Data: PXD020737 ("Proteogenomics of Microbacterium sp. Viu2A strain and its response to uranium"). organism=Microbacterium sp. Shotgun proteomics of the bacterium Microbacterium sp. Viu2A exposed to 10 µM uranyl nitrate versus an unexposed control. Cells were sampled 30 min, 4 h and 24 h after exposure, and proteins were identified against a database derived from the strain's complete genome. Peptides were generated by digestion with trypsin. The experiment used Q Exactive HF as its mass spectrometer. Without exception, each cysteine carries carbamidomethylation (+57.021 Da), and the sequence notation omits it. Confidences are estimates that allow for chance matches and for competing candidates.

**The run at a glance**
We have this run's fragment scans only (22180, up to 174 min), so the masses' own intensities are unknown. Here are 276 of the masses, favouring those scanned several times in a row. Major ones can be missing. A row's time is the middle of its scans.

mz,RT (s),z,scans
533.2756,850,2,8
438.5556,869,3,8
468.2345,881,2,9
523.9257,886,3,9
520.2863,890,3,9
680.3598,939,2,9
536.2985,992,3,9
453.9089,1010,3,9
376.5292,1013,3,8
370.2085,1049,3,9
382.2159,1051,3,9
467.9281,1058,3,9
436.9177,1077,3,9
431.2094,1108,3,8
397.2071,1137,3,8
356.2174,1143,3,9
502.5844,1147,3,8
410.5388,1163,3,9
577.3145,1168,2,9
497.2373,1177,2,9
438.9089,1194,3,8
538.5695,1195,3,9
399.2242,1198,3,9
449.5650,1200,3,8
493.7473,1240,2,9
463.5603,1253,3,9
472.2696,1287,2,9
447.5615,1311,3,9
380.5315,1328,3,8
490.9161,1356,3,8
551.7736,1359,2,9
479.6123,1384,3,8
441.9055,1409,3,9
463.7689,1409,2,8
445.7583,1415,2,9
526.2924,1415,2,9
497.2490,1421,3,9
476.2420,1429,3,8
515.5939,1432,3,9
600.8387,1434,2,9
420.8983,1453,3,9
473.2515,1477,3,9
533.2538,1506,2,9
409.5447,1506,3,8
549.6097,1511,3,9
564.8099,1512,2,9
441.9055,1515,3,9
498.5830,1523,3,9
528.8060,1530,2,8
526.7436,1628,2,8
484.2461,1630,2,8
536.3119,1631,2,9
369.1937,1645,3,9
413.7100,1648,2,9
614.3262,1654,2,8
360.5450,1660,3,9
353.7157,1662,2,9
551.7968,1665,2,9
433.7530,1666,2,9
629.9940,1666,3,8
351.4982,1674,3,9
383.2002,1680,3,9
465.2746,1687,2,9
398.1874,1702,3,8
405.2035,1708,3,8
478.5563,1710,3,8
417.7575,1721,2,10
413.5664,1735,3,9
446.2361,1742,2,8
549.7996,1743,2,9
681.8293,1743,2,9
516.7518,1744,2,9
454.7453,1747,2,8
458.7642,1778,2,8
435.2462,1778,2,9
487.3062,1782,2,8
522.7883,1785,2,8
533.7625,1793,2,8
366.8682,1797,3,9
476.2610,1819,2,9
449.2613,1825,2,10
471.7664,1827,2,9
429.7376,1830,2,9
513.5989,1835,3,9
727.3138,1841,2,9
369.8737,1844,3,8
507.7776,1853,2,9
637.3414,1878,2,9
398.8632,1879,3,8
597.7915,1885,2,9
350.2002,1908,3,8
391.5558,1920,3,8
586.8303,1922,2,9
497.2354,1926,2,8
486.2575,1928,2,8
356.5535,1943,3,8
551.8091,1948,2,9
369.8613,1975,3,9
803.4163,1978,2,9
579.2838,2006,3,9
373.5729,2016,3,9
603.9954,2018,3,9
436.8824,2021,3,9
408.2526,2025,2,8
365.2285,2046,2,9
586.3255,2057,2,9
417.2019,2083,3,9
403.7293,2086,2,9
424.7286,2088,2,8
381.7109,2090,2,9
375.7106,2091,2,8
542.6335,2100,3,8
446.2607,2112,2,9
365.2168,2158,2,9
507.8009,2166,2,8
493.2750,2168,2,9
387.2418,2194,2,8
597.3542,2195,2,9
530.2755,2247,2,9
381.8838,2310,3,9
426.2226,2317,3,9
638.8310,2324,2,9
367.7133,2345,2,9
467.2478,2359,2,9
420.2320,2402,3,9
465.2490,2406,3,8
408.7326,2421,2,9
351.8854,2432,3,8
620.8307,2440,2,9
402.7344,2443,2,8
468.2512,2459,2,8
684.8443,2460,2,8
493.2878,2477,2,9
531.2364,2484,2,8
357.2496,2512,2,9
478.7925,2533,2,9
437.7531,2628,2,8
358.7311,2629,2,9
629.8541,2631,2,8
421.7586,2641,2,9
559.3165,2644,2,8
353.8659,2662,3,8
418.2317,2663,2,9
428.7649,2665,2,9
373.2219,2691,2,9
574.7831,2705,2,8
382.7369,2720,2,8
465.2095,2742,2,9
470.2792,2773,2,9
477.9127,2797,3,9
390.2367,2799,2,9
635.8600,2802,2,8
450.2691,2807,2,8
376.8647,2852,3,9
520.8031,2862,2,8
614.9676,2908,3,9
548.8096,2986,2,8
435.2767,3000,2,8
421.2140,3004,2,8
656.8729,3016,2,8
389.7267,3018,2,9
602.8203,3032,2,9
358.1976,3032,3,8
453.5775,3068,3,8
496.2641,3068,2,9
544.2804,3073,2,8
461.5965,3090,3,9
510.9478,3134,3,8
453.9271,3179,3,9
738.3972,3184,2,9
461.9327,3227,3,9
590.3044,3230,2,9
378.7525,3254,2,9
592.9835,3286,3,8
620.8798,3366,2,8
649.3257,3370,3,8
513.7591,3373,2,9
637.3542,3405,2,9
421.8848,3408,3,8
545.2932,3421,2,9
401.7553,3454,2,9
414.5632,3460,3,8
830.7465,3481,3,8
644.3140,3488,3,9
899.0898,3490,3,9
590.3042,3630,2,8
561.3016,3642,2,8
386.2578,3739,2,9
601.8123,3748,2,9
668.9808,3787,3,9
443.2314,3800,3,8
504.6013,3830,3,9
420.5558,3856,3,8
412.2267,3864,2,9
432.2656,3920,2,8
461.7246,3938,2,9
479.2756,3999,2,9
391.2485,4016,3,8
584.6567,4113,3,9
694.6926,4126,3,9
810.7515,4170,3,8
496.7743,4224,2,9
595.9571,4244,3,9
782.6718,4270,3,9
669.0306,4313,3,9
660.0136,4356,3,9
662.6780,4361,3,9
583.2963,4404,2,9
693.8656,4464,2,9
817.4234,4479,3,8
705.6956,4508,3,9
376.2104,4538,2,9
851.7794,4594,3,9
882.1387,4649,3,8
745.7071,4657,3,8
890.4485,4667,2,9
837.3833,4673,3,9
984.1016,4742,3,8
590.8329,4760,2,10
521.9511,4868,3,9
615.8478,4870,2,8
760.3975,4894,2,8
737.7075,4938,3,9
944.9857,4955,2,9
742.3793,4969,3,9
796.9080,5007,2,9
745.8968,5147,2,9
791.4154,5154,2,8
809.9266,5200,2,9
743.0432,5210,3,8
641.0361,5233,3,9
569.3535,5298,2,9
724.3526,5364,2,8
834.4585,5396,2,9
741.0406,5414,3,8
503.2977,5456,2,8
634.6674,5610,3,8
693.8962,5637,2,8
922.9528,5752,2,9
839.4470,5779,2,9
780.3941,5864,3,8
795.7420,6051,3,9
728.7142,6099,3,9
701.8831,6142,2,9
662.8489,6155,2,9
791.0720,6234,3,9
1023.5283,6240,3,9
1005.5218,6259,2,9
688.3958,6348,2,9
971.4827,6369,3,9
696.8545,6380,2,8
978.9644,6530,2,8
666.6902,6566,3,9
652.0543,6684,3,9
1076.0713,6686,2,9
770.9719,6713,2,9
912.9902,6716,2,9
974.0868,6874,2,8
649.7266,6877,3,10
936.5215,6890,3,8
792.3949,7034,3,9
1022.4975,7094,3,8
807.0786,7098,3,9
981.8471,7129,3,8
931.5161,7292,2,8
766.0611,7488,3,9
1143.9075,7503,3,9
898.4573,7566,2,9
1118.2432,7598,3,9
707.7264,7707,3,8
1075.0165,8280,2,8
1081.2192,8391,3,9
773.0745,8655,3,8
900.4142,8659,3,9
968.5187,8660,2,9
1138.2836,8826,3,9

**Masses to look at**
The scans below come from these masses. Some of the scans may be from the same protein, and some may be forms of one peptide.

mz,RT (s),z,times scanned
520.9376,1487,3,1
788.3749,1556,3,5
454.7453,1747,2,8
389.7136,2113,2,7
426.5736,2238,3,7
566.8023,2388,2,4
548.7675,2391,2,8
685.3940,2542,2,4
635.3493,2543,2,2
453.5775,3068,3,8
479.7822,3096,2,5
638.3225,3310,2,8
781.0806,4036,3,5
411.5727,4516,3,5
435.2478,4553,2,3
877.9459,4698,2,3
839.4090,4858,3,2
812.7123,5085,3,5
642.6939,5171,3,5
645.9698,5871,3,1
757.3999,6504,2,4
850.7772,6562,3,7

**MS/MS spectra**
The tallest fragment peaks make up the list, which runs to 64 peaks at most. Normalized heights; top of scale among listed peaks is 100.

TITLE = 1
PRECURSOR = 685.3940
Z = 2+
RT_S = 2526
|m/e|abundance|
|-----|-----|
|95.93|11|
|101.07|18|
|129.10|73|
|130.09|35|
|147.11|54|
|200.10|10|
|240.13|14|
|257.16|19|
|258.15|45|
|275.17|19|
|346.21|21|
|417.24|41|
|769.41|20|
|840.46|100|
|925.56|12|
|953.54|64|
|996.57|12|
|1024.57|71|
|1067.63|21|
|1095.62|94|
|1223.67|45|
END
Fragment annotation: {"y1 +K": 147.11, "y2 +Q": 275.17, "y3 +A": 346.21, "y4 +A": 417.24, "b7": 769.41, "b8 +A": 840.46, "b9 +I": 953.54, "b10 +A": 1024.57, "b11 +A": 1095.62, "b12 +Q": 1223.67, "y1-H2O": 129.10, "y1-NH3": 130.09, "y2-H2O": 257.16, "y2-NH3": 258.15, "immonium Q": 101.07}
Peptide call: LVRAEAEAIAAQK
Confidence in the match: 0.99
Protein: Small ribosomal subunit protein uS5 (rpsE, A0A4Y4B1K9, Microbacterium maritypicum)

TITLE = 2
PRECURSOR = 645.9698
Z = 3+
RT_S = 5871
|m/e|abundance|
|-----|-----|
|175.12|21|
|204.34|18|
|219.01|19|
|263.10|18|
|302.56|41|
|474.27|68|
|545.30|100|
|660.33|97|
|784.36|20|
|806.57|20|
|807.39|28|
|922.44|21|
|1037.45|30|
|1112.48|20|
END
Fragment annotation: {"y1 +R": 175.12, "y4 +AVE": 474.27, "y5 +A": 545.30, "y6 +D": 660.33, "y7 +F": 807.39, "y8 +D": 922.44, "y9 +D": 1037.45, "b10-NH3": 1112.48, "internal-DF": 263.10}
Peptide call: QDEADKLVDDFDAAVER
Confidence in the match: 0.90
Protein: ABC transporter substrate-binding protein (F6W70_13110, A0AAD3X151, Microbacterium maritypicum)

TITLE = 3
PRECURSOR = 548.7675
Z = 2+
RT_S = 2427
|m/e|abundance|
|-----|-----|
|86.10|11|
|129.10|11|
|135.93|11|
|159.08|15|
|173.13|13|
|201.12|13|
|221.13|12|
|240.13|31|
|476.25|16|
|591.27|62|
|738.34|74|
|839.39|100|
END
Fragment annotation: {"y4": 476.25, "y5 +D": 591.27, "y6 +F": 738.34, "y7 +T": 839.39, "b2 +AS": 159.08, "b3-H2O": 240.13, "internal-VT-CO": 173.13, "internal-VT": 201.12}
Peptide call: ASVTFDEATR
Confidence in the match: 0.99
Protein: Sn-glycerol-3-phosphate ABC transporter ATP-binding protein UgpC (ugpC, A0ACD4B422, Microbacterium maritypicum)

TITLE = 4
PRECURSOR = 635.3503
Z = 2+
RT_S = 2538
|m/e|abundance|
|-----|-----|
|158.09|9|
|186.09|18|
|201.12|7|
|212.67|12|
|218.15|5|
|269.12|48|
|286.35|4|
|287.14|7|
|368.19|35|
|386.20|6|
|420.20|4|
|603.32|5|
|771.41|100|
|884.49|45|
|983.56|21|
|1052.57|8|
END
Fragment annotation: {"y6": 603.32, "y8 +PA": 771.41, "y9 +L": 884.49, "y10 +V": 983.56, "b2 +NA": 186.09, "b3 +T": 287.14, "b4 +V": 386.20, "b3-H2O": 269.12, "b4-H2O": 368.19, "a2": 158.09, "internal-TV": 201.12}
Peptide call: NATVLPASNAVGR
Confidence in the match: 0.90
Protein: ATP-binding protein (MLI01_01390, A0A4Y4B4Z1, Microbacterium maritypicum)

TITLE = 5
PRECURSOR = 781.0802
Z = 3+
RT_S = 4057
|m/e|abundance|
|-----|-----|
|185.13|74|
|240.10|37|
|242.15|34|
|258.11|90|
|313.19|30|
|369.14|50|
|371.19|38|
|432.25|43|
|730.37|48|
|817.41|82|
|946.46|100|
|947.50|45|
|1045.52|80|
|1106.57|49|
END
Fragment annotation: {"y4": 432.25, "y7 +PNS": 730.37, "y8 +S": 817.41, "y9 +E": 946.46, "y10 +V": 1045.52, "b2 +AL": 185.13, "b3 +Q": 313.19, "internal-QE-H2O": 240.10, "internal-LQ": 242.15, "internal-QE": 258.11, "internal-LQE": 371.19}
Peptide call: ALQEQIISGDIKVESPNSPTSK
Confidence in the match: 0.90
Protein: BMP family ABC transporter substrate-binding protein (NMQ05_06230, A0ACD4B9L2, Microbacterium maritypicum)

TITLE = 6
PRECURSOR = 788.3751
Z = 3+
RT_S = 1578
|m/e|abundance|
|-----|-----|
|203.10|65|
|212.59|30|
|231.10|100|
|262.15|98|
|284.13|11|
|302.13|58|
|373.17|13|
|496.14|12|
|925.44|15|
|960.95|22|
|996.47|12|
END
Fragment annotation: {"y2 +SR": 262.15, "b2 +TE": 231.10, "b3 +A": 302.13, "b4 +A": 373.17, "b3-H2O": 284.13, "a2": 203.10}
Peptide call: TEAAAATSETAAGTTQAEPARDSR
Confidence in the match: 0.60
Protein: Small ribosomal subunit protein uS5 (rpsE, A0A4Y4B1K9, Microbacterium maritypicum), if the peptide is right

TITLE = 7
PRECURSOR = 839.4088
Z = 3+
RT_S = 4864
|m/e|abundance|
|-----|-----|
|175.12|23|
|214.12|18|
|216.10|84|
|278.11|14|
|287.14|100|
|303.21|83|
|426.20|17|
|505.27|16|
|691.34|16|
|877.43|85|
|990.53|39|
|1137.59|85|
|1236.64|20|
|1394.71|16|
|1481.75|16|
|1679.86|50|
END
Fragment annotation: {"y1 +R": 175.12, "y2 +K": 303.21, "y4 +SD": 505.27, "y6 +AD": 691.34, "y8 +SV": 877.43, "y9 +I": 990.53, "y10 +F": 1137.59, "y11 +V": 1236.64, "y13 +GT": 1394.71, "y14 +S": 1481.75, "y16 +PT": 1679.86, "b2 +SQ": 216.10, "b3 +A": 287.14, "internal-AAA": 214.12, "internal-YGG": 278.11}
Peptide call: SQAAAYGGMPTSGTVFISVADSDKR
Confidence in the match: 0.99
Protein: Carbamoyl phosphate synthase large chain (carB, A0AAJ5VEA5, Microbacterium maritypicum)

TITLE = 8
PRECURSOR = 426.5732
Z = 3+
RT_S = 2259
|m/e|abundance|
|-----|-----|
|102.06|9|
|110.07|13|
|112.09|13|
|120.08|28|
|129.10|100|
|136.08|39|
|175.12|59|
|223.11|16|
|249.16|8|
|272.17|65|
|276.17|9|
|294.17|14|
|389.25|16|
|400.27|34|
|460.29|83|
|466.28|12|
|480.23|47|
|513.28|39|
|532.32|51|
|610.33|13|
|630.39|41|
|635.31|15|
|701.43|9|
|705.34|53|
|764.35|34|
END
Fragment annotation: {"y1 +R": 175.12, "y2 +T": 276.17, "y3 +L": 389.25, "y4 +A": 460.29, "y6 +GI": 630.39, "y7 +A": 701.43, "b2 +RH": 294.17, "b4 +EG": 480.23, "b7 +PAG": 705.34, "immonium E": 102.06, "immonium H": 110.07, "immonium R-NH3": 112.09}
Peptide call: RHEGPAGIALTR
Confidence in the match: 0.99
Protein: Transketolase (F6W70_09390, A0AAD4A0F8, Microbacterium maritypicum)

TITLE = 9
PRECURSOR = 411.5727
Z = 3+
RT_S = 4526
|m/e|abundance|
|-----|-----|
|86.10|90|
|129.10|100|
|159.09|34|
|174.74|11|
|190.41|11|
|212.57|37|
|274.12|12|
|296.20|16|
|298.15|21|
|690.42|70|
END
Fragment annotation: {"b2^2 +KK": 129.10, "immonium L/I": 86.10}
Peptide call: KKAELIDM(ox)LR
Confidence in the match: 0.60
Protein: Rho termination factor-like N-terminal domain-containing protein (MTE01_13410, A0A4Y3QJ43, Microbacterium testaceum), if the peptide is right

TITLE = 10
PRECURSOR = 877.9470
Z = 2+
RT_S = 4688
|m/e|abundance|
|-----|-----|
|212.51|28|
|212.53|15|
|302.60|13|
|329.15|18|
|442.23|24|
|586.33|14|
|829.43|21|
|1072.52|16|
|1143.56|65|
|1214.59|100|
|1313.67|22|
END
Fragment annotation: {"y6": 586.33, "y8 +GW": 829.43, "y10 +QD": 1072.52, "y11 +A": 1143.56, "y12 +A": 1214.59, "y13 +V": 1313.67, "b5": 442.23}
Peptide call: ALDAAVAAQDGWAATAPR
Confidence in the match: 0.90
Protein: NAD-dependent succinate-semialdehyde dehydrogenase (NMQ05_14295, A0ACD4B3R4, Microbacterium maritypicum)

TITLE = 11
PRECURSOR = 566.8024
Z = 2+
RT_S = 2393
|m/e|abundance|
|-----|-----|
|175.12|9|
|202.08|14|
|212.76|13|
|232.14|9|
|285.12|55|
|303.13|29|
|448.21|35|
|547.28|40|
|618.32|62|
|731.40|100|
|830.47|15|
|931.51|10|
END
Fragment annotation: {"y1 +R": 175.12, "y2 +G": 232.14, "y4 +SE": 448.21, "y5 +V": 547.28, "y6 +A": 618.32, "y7 +L": 731.40, "y8 +V": 830.47, "y9 +T": 931.51, "b2 +SN": 202.08, "b3 +T": 303.13, "b3-H2O": 285.12}
Peptide call: SNTVLAVSEGR
Confidence in the match: 0.99
Protein: ATP-binding protein (MLI01_01390, A0A4Y4B4Z1, Microbacterium maritypicum)

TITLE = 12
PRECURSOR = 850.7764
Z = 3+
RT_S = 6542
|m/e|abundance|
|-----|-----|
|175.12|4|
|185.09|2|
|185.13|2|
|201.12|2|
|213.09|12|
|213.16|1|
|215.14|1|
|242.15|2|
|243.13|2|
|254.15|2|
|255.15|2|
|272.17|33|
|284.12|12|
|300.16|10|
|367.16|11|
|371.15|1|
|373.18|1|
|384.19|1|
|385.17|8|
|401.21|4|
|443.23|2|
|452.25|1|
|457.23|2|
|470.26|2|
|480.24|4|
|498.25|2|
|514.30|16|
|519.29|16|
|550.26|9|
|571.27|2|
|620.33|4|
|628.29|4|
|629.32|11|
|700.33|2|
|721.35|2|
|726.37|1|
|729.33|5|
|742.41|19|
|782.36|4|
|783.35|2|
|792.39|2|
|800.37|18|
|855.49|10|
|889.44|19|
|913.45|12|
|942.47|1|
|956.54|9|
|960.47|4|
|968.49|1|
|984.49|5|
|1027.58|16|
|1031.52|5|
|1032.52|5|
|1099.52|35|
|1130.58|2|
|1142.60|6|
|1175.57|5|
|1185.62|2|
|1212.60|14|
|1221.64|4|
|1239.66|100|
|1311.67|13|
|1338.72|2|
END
Fragment annotation: {"y1 +R": 175.12, "y2 +P": 272.17, "y3 +E": 401.21, "y4 +L": 514.30, "y5 +D": 629.32, "y6 +I": 742.41, "y7 +I": 855.49, "y8 +T": 956.54, "y9 +A": 1027.58, "y10 +D": 1142.60, "y11 +P": 1239.66, "y11^2": 620.33, "y12 +V": 1338.72, "b5": 628.29, "b6 +T": 729.33, "b7 +A": 800.37, "b8 +I": 913.45, "b8^2": 457.23, "b9 +A": 984.49, "b10 +D": 1099.52, "b10^2": 550.26, "b11 +L": 1212.60, "b12 +V": 1311.67, "y2-NH3": 255.15, "y3-NH3": 384.19, "y8-NH3^2": 470.26, "y11-H2O": 1221.64, "b7-H2O": 782.36, "b7-NH3": 783.35, "internal-PD-CO": 185.09, "internal-AI": 185.13, "internal-PD": 213.09, "internal-LV": 213.16, "internal-TI": 215.14, "internal-LE": 243.13, "internal-PDA": 284.12, "internal-IAD": 300.16, "internal-PDAT": 385.17}
Peptide call: FTQHNTAIADLVPDATIIDLEPR
Confidence in the match: 0.99
Protein: ABC transporter substrate-binding protein (F6W70_13110, A0AAD3X151, Microbacterium maritypicum)
Likely interfering peptide: GALEEAGALEYTTIVAAPASDPAGFK, charge 3, m/z 850.44; its peaks: b3 242.15, y5 519.29, b6 571.27, y7 721.35, y8 792.39, y9 889.44, y10 960.47, y11 1031.52, y12 1130.58

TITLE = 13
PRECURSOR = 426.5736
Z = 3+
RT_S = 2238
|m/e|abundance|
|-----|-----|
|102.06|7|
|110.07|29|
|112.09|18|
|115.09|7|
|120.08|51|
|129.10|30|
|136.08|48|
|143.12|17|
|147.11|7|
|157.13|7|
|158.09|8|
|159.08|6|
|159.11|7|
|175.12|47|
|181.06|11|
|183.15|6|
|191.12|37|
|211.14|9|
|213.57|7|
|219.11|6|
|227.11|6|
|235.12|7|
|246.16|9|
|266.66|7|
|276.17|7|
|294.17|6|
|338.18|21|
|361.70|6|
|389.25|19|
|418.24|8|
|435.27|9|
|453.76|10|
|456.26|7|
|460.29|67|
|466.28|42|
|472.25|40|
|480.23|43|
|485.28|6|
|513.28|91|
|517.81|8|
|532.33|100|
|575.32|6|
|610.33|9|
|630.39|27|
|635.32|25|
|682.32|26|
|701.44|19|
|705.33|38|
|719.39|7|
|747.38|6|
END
Same precursor as scan 8 and at about the same time. The peaks in common include scan 8's b4, b7, y1, y2, y3, y4, y6 and y7.
Fragment annotation: {"y1 +R": 175.12, "y2 +T": 276.17, "y3 +L": 389.25, "y4 +A": 460.29, "y6 +GI": 630.39, "y7 +A": 701.44, "b2 +RH": 294.17, "b4 +EG": 480.23, "b7 +PAG": 705.33, "y1-NH3": 158.09, "immonium E": 102.06, "immonium H": 110.07, "immonium R-NH3": 112.09}
Peptide call: RHEGPAGIALTR
Confidence in the match: 0.99
Protein: Transketolase (F6W70_09390, A0AAD4A0F8, Microbacterium maritypicum)

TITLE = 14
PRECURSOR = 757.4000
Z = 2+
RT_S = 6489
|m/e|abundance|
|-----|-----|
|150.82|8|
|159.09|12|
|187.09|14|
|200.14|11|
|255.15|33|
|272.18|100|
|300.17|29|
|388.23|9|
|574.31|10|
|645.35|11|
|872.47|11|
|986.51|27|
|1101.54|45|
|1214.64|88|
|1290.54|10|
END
Fragment annotation: {"y4": 388.23, "y5 +W": 574.31, "y6 +A": 645.35, "y9 +GGL": 872.47, "y10 +N": 986.51, "y11 +D": 1101.54, "y12 +L": 1214.64, "b2 +WI": 300.17, "a2": 272.18, "immonium W": 159.09}
Peptide call: WILDNGGLAWAAAR
Confidence in the match: 0.99
Protein: phosphoserine transaminase (F6W70_04055, A0AAD3ZZJ2, Microbacterium maritypicum)

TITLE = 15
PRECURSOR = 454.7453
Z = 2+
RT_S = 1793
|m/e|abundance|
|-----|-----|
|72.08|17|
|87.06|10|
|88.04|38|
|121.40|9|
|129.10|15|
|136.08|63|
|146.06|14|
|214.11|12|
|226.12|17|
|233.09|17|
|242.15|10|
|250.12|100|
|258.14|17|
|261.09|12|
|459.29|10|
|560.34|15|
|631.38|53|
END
Fragment annotation: {"y4": 459.29, "y5 +T": 560.34, "y6 +A": 631.38, "y1-H2O": 129.10, "y2-NH3": 258.14, "b2-NH3": 261.09, "a1": 87.06, "a2": 250.12, "internal-LQ": 242.15, "immonium Y": 136.08}
Peptide call: NYATALQK
Confidence in the match: 0.90
Protein: Carbamoyl phosphate synthase large chain (carB, A0AAJ5VEA5, Microbacterium maritypicum)

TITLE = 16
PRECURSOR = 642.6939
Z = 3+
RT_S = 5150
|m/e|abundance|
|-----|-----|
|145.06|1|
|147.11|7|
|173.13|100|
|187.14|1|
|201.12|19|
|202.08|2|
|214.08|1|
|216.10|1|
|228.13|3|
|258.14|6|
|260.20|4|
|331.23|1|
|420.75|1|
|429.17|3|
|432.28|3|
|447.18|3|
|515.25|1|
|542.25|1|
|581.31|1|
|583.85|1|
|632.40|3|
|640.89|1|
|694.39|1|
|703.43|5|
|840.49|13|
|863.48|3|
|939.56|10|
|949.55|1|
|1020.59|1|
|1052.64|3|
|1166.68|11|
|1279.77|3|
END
Fragment annotation: {"y1 +K": 147.11, "y2 +L": 260.20, "y3 +A": 331.23, "y4 +T": 432.28, "y6 +TV": 632.40, "y7 +A": 703.43, "y8 +H": 840.49, "y8^2": 420.75, "y9 +V": 939.56, "y10 +I": 1052.64, "y11 +N": 1166.68, "y11^2": 583.85, "y12 +I": 1279.77, "y17^2": 863.48, "b2 +SL": 201.12, "b3 +G": 258.14, "a2": 173.13, "internal-GS": 145.06, "internal-SN": 202.08, "internal-NT": 216.10, "internal-IN": 228.13}
Peptide call: SLGSSNTINIVHATVTALK
Confidence in the match: 0.99
Protein: Small ribosomal subunit protein uS5 (rpsE, A0A4Y4B1K9, Microbacterium maritypicum)

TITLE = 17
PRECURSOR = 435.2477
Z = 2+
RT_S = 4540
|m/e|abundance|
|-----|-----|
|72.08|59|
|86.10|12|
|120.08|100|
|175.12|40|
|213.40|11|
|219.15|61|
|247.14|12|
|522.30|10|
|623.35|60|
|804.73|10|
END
Fragment annotation: {"y1 +R": 175.12, "y4 +FLS": 522.30, "y5 +T": 623.35, "b2 +VF": 247.14, "a2": 219.15, "immonium V": 72.08, "immonium L/I": 86.10, "immonium F": 120.08}
Peptide call: VFTFLSR
Confidence in the match: 0.98
Protein: Tyrosine--tRNA ligase (tyrS, A0AAD3ZYT3, Microbacterium maritypicum)

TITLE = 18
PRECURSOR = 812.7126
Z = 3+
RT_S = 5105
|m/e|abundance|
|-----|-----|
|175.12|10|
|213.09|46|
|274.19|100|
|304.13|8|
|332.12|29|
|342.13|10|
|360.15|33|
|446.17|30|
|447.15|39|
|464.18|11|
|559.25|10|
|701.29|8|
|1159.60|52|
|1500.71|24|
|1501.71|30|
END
Fragment annotation: {"y1 +R": 175.12, "y2 +V": 274.19, "y10": 1159.60, "y13 +PDE": 1500.71, "b4": 464.18, "b3-NH3": 332.12, "b4-H2O": 446.17, "b4-NH3": 447.15, "b5-H2O": 559.25, "internal-PD": 213.09, "internal-PDE": 342.13, "internal-PDF": 360.15, "y13 13C": 1501.71}
Peptide call: QGYDIPDFPDEPSSLEEKDVR
Confidence in the match: 0.90
Protein: Isocitrate dehydrogenase [NADP] (MLI01_13220, A0A4Y4B897, Microbacterium maritypicum)

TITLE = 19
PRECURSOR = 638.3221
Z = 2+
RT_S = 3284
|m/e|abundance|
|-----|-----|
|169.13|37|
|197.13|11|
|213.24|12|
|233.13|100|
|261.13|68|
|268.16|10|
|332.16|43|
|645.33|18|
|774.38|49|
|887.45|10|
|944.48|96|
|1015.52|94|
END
Fragment annotation: {"y6": 645.33, "y7 +E": 774.38, "y9 +GL": 944.48, "y10 +A": 1015.52, "b2 +M(ox)L": 261.13, "b3 +A": 332.16, "b2-CH4SO": 197.13, "a2": 233.13}
Peptide call: M(ox)LAGLEEVNAGR
Confidence in the match: 0.90
Protein: Sn-glycerol-3-phosphate ABC transporter ATP-binding protein UgpC (ugpC, A0ACD4B422, Microbacterium maritypicum)

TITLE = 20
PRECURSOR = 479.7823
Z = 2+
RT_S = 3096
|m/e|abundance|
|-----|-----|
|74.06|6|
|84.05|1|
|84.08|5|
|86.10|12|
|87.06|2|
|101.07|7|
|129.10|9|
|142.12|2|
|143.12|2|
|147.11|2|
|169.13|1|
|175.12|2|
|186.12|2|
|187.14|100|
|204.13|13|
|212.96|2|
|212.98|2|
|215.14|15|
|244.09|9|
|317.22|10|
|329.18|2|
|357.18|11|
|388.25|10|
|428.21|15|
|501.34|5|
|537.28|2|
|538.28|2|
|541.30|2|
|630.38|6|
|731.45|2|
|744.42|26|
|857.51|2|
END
Fragment annotation: {"y1 +K": 147.11, "y2 +G": 204.13, "y3 +I": 317.22, "y4 +A": 388.25, "y5 +L": 501.34, "y6 +E": 630.38, "y7 +N": 744.42, "y8 +L": 857.51, "b2 +TL": 215.14, "b3 +N": 329.18, "y1-H2O": 129.10, "y2-H2O": 186.12, "a1": 74.06, "a2": 187.14, "internal-NE": 244.09, "internal-LNE": 357.18, "internal-NELA": 428.21, "immonium E-H2O": 84.05, "immonium K-NH3": 84.08, "immonium L/I": 86.10, "immonium N": 87.06}
Peptide call: TLNELAIGK
Confidence in the match: 0.99
Protein: Multifunctional oxoglutarate decarboxylase/oxoglutarate dehydrogenase thiamine pyrophosphate-binding subunit/dihydrolipoyllysine-residue succinyltransferase subunit (F6W70_06085, A0AAD3ZZE2, Microbacterium maritypicum)

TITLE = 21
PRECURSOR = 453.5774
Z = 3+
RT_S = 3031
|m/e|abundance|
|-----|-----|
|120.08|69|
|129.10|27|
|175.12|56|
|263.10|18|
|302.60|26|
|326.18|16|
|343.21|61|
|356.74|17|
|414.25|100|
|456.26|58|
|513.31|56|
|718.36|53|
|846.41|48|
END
Fragment annotation: {"y1 +R": 175.12, "y3 +PA": 343.21, "y4 +A": 414.25, "y5 +V": 513.31, "b4": 456.26, "b6 +FD": 718.36, "b7 +Q": 846.41, "y3-NH3": 326.18, "internal-FD": 263.10, "immonium F": 120.08}
Peptide call: RGLEFDQVAPAR
Confidence in the match: 0.99
Protein: Small ribosomal subunit protein uS5 (rpsE, A0A4Y4B1K9, Microbacterium maritypicum)

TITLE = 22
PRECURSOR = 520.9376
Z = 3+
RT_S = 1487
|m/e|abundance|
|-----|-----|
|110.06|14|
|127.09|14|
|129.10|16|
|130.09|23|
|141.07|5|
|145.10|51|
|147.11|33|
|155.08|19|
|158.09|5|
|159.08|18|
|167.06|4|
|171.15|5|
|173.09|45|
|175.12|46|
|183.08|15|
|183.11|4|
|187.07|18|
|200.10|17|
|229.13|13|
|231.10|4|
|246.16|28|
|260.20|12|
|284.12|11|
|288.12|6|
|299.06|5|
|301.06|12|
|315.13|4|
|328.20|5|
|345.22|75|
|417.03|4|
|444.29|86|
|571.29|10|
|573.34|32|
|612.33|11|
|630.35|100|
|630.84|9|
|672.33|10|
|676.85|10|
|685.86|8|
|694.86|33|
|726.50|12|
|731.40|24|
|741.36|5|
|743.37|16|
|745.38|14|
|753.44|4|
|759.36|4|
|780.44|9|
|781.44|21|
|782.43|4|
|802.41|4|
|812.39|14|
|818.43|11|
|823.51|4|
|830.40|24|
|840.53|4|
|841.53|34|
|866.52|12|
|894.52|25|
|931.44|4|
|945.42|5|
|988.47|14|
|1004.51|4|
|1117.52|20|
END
Fragment annotation: {"y1 +R": 175.12, "y2 +A": 246.16, "y3 +V": 345.22, "y4 +V": 444.29, "y5 +E": 573.34, "y6 +G": 630.35, "y7 +T": 731.40, "y8 +S": 818.43, "y10 +DA": 1004.51, "y13^2 +EVR": 694.86, "y14^2 +T": 745.38, "b2 +AT": 173.09, "b6": 672.33, "b7 +A": 743.37, "b8 +S": 830.40, "b9 +T": 931.44, "b10 +G": 988.47, "b11 +E": 1117.52, "y1-NH3": 158.09, "y2-NH3": 229.13, "y3-NH3": 328.20, "y13-H2O^2": 685.86, "b2-H2O": 155.08, "b3-H2O": 284.12, "b8-H2O": 812.39, "a2": 145.10, "internal-AS-H2O": 141.07, "internal-AS": 159.08, "internal-DA": 187.07, "internal-TE": 231.10, "internal-TGE": 288.12}
Peptide call: ATEVRDASTGEVVAR
Confidence in the match: 0.99
Protein: Phenylacetic acid degradation bifunctional protein PaaZ (paaZ, A0AAD3X1Q4, Microbacterium maritypicum)

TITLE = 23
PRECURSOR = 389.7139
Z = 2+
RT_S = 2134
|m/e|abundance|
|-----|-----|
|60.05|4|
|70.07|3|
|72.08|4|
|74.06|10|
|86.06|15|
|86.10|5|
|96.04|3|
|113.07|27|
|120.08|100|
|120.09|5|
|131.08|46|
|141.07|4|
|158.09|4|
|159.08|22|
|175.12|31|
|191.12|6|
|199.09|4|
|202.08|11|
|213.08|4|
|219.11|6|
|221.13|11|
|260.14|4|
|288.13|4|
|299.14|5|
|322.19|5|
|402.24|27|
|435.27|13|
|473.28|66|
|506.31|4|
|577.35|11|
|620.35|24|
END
Fragment annotation: {"y1 +R": 175.12, "y2 +F": 322.19, "y3 +L": 435.27, "y4 +A": 506.31, "y5 +A": 577.35, "b2 +SN": 202.08, "y1-NH3": 158.09, "a1": 60.05, "immonium L/I": 86.10, "immonium F": 120.08}
Peptide call: SNAALFR
Confidence in the match: 0.95
Protein: 2-amino-3-ketobutyrate coenzyme A ligase (kbl, A0AAD3X5W5, Microbacterium maritypicum)

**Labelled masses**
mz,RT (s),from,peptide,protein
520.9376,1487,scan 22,ATEVRDASTGEVVAR,paaZ
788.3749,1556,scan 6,TEAAAATSETAAGTTQAEPARDSR (uncertain),"rpsE, if the peptide is right"
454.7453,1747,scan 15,NYATALQK,carB
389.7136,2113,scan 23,SNAALFR,kbl
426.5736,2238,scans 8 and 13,RHEGPAGIALTR,Transketolase (A0AAD4A0F8)
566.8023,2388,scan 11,SNTVLAVSEGR,ATP-binding protein (A0A4Y4B4Z1)
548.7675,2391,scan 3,ASVTFDEATR,ugpC
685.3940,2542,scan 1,LVRAEAEAIAAQK,rpsE
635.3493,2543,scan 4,NATVLPASNAVGR,ATP-binding protein (A0A4Y4B4Z1)
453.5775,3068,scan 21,RGLEFDQVAPAR,rpsE
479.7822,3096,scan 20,TLNELAIGK,Multifunctional oxoglutarate decarboxylase/oxoglutarate dehydrogenase thiamine pyrophosphate-binding subunit/dihydrolipoyllysine-residue succinyltransferase subunit (A0AAD3ZZE2)
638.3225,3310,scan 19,M(ox)LAGLEEVNAGR,ugpC
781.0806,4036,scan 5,ALQEQIISGDIKVESPNSPTSK,BMP family ABC transporter substrate-binding protein (A0ACD4B9L2)
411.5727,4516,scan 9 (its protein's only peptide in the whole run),KKAELIDM(ox)LR (uncertain),"Rho termination factor-like N-terminal domain-containing protein (A0A4Y3QJ43), if the peptide is right (rests on one peptide)"
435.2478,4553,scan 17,VFTFLSR,tyrS
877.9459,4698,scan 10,ALDAAVAAQDGWAATAPR,NAD-dependent succinate-semialdehyde dehydrogenase (A0ACD4B3R4)
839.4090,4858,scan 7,SQAAAYGGMPTSGTVFISVADSDKR,carB
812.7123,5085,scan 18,QGYDIPDFPDEPSSLEEKDVR,Isocitrate dehydrogenase [NADP] (A0A4Y4B897)
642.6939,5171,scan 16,SLGSSNTINIVHATVTALK,rpsE
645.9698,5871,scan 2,QDEADKLVDDFDAAVER,ABC transporter substrate-binding protein (A0AAD3X151)
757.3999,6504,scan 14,WILDNGGLAWAAAR,phosphoserine transaminase (A0AAD3ZZJ2)
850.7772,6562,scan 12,FTQHNTAIADLVPDATIIDLEPR,ABC transporter substrate-binding protein (A0AAD3X151)

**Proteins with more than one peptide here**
- Scans 1, 16 and 21: 3 peptides of Small ribosomal subunit protein uS5 (rpsE, A0A4Y4B1K9, Microbacterium maritypicum). These scans cover residues 176-194 and 206-230 of its 233 residues. Scan 6 may belong here too.
- Scans 2 and 12: 2 peptides of ABC transporter substrate-binding protein (F6W70_13110, A0AAD3X151, Microbacterium maritypicum). These scans cover residues 125-147 and 170-186 of its 331 residues.
- Scans 3 and 19: 2 peptides of Sn-glycerol-3-phosphate ABC transporter ATP-binding protein UgpC (ugpC, A0ACD4B422, Microbacterium maritypicum). These scans cover residues 2-11 and 50-61 of its 367 residues.
- Scans 4 and 11: 2 peptides of ATP-binding protein (MLI01_01390, A0A4Y4B4Z1, Microbacterium maritypicum). These scans cover residues 820-832 and 1520-1530 of its 2008 residues.
- Scans 7 and 15: 2 peptides of Carbamoyl phosphate synthase large chain (carB, A0AAJ5VEA5, Microbacterium maritypicum). These scans cover residues 389-396 and 945-969 of its 1095 residues.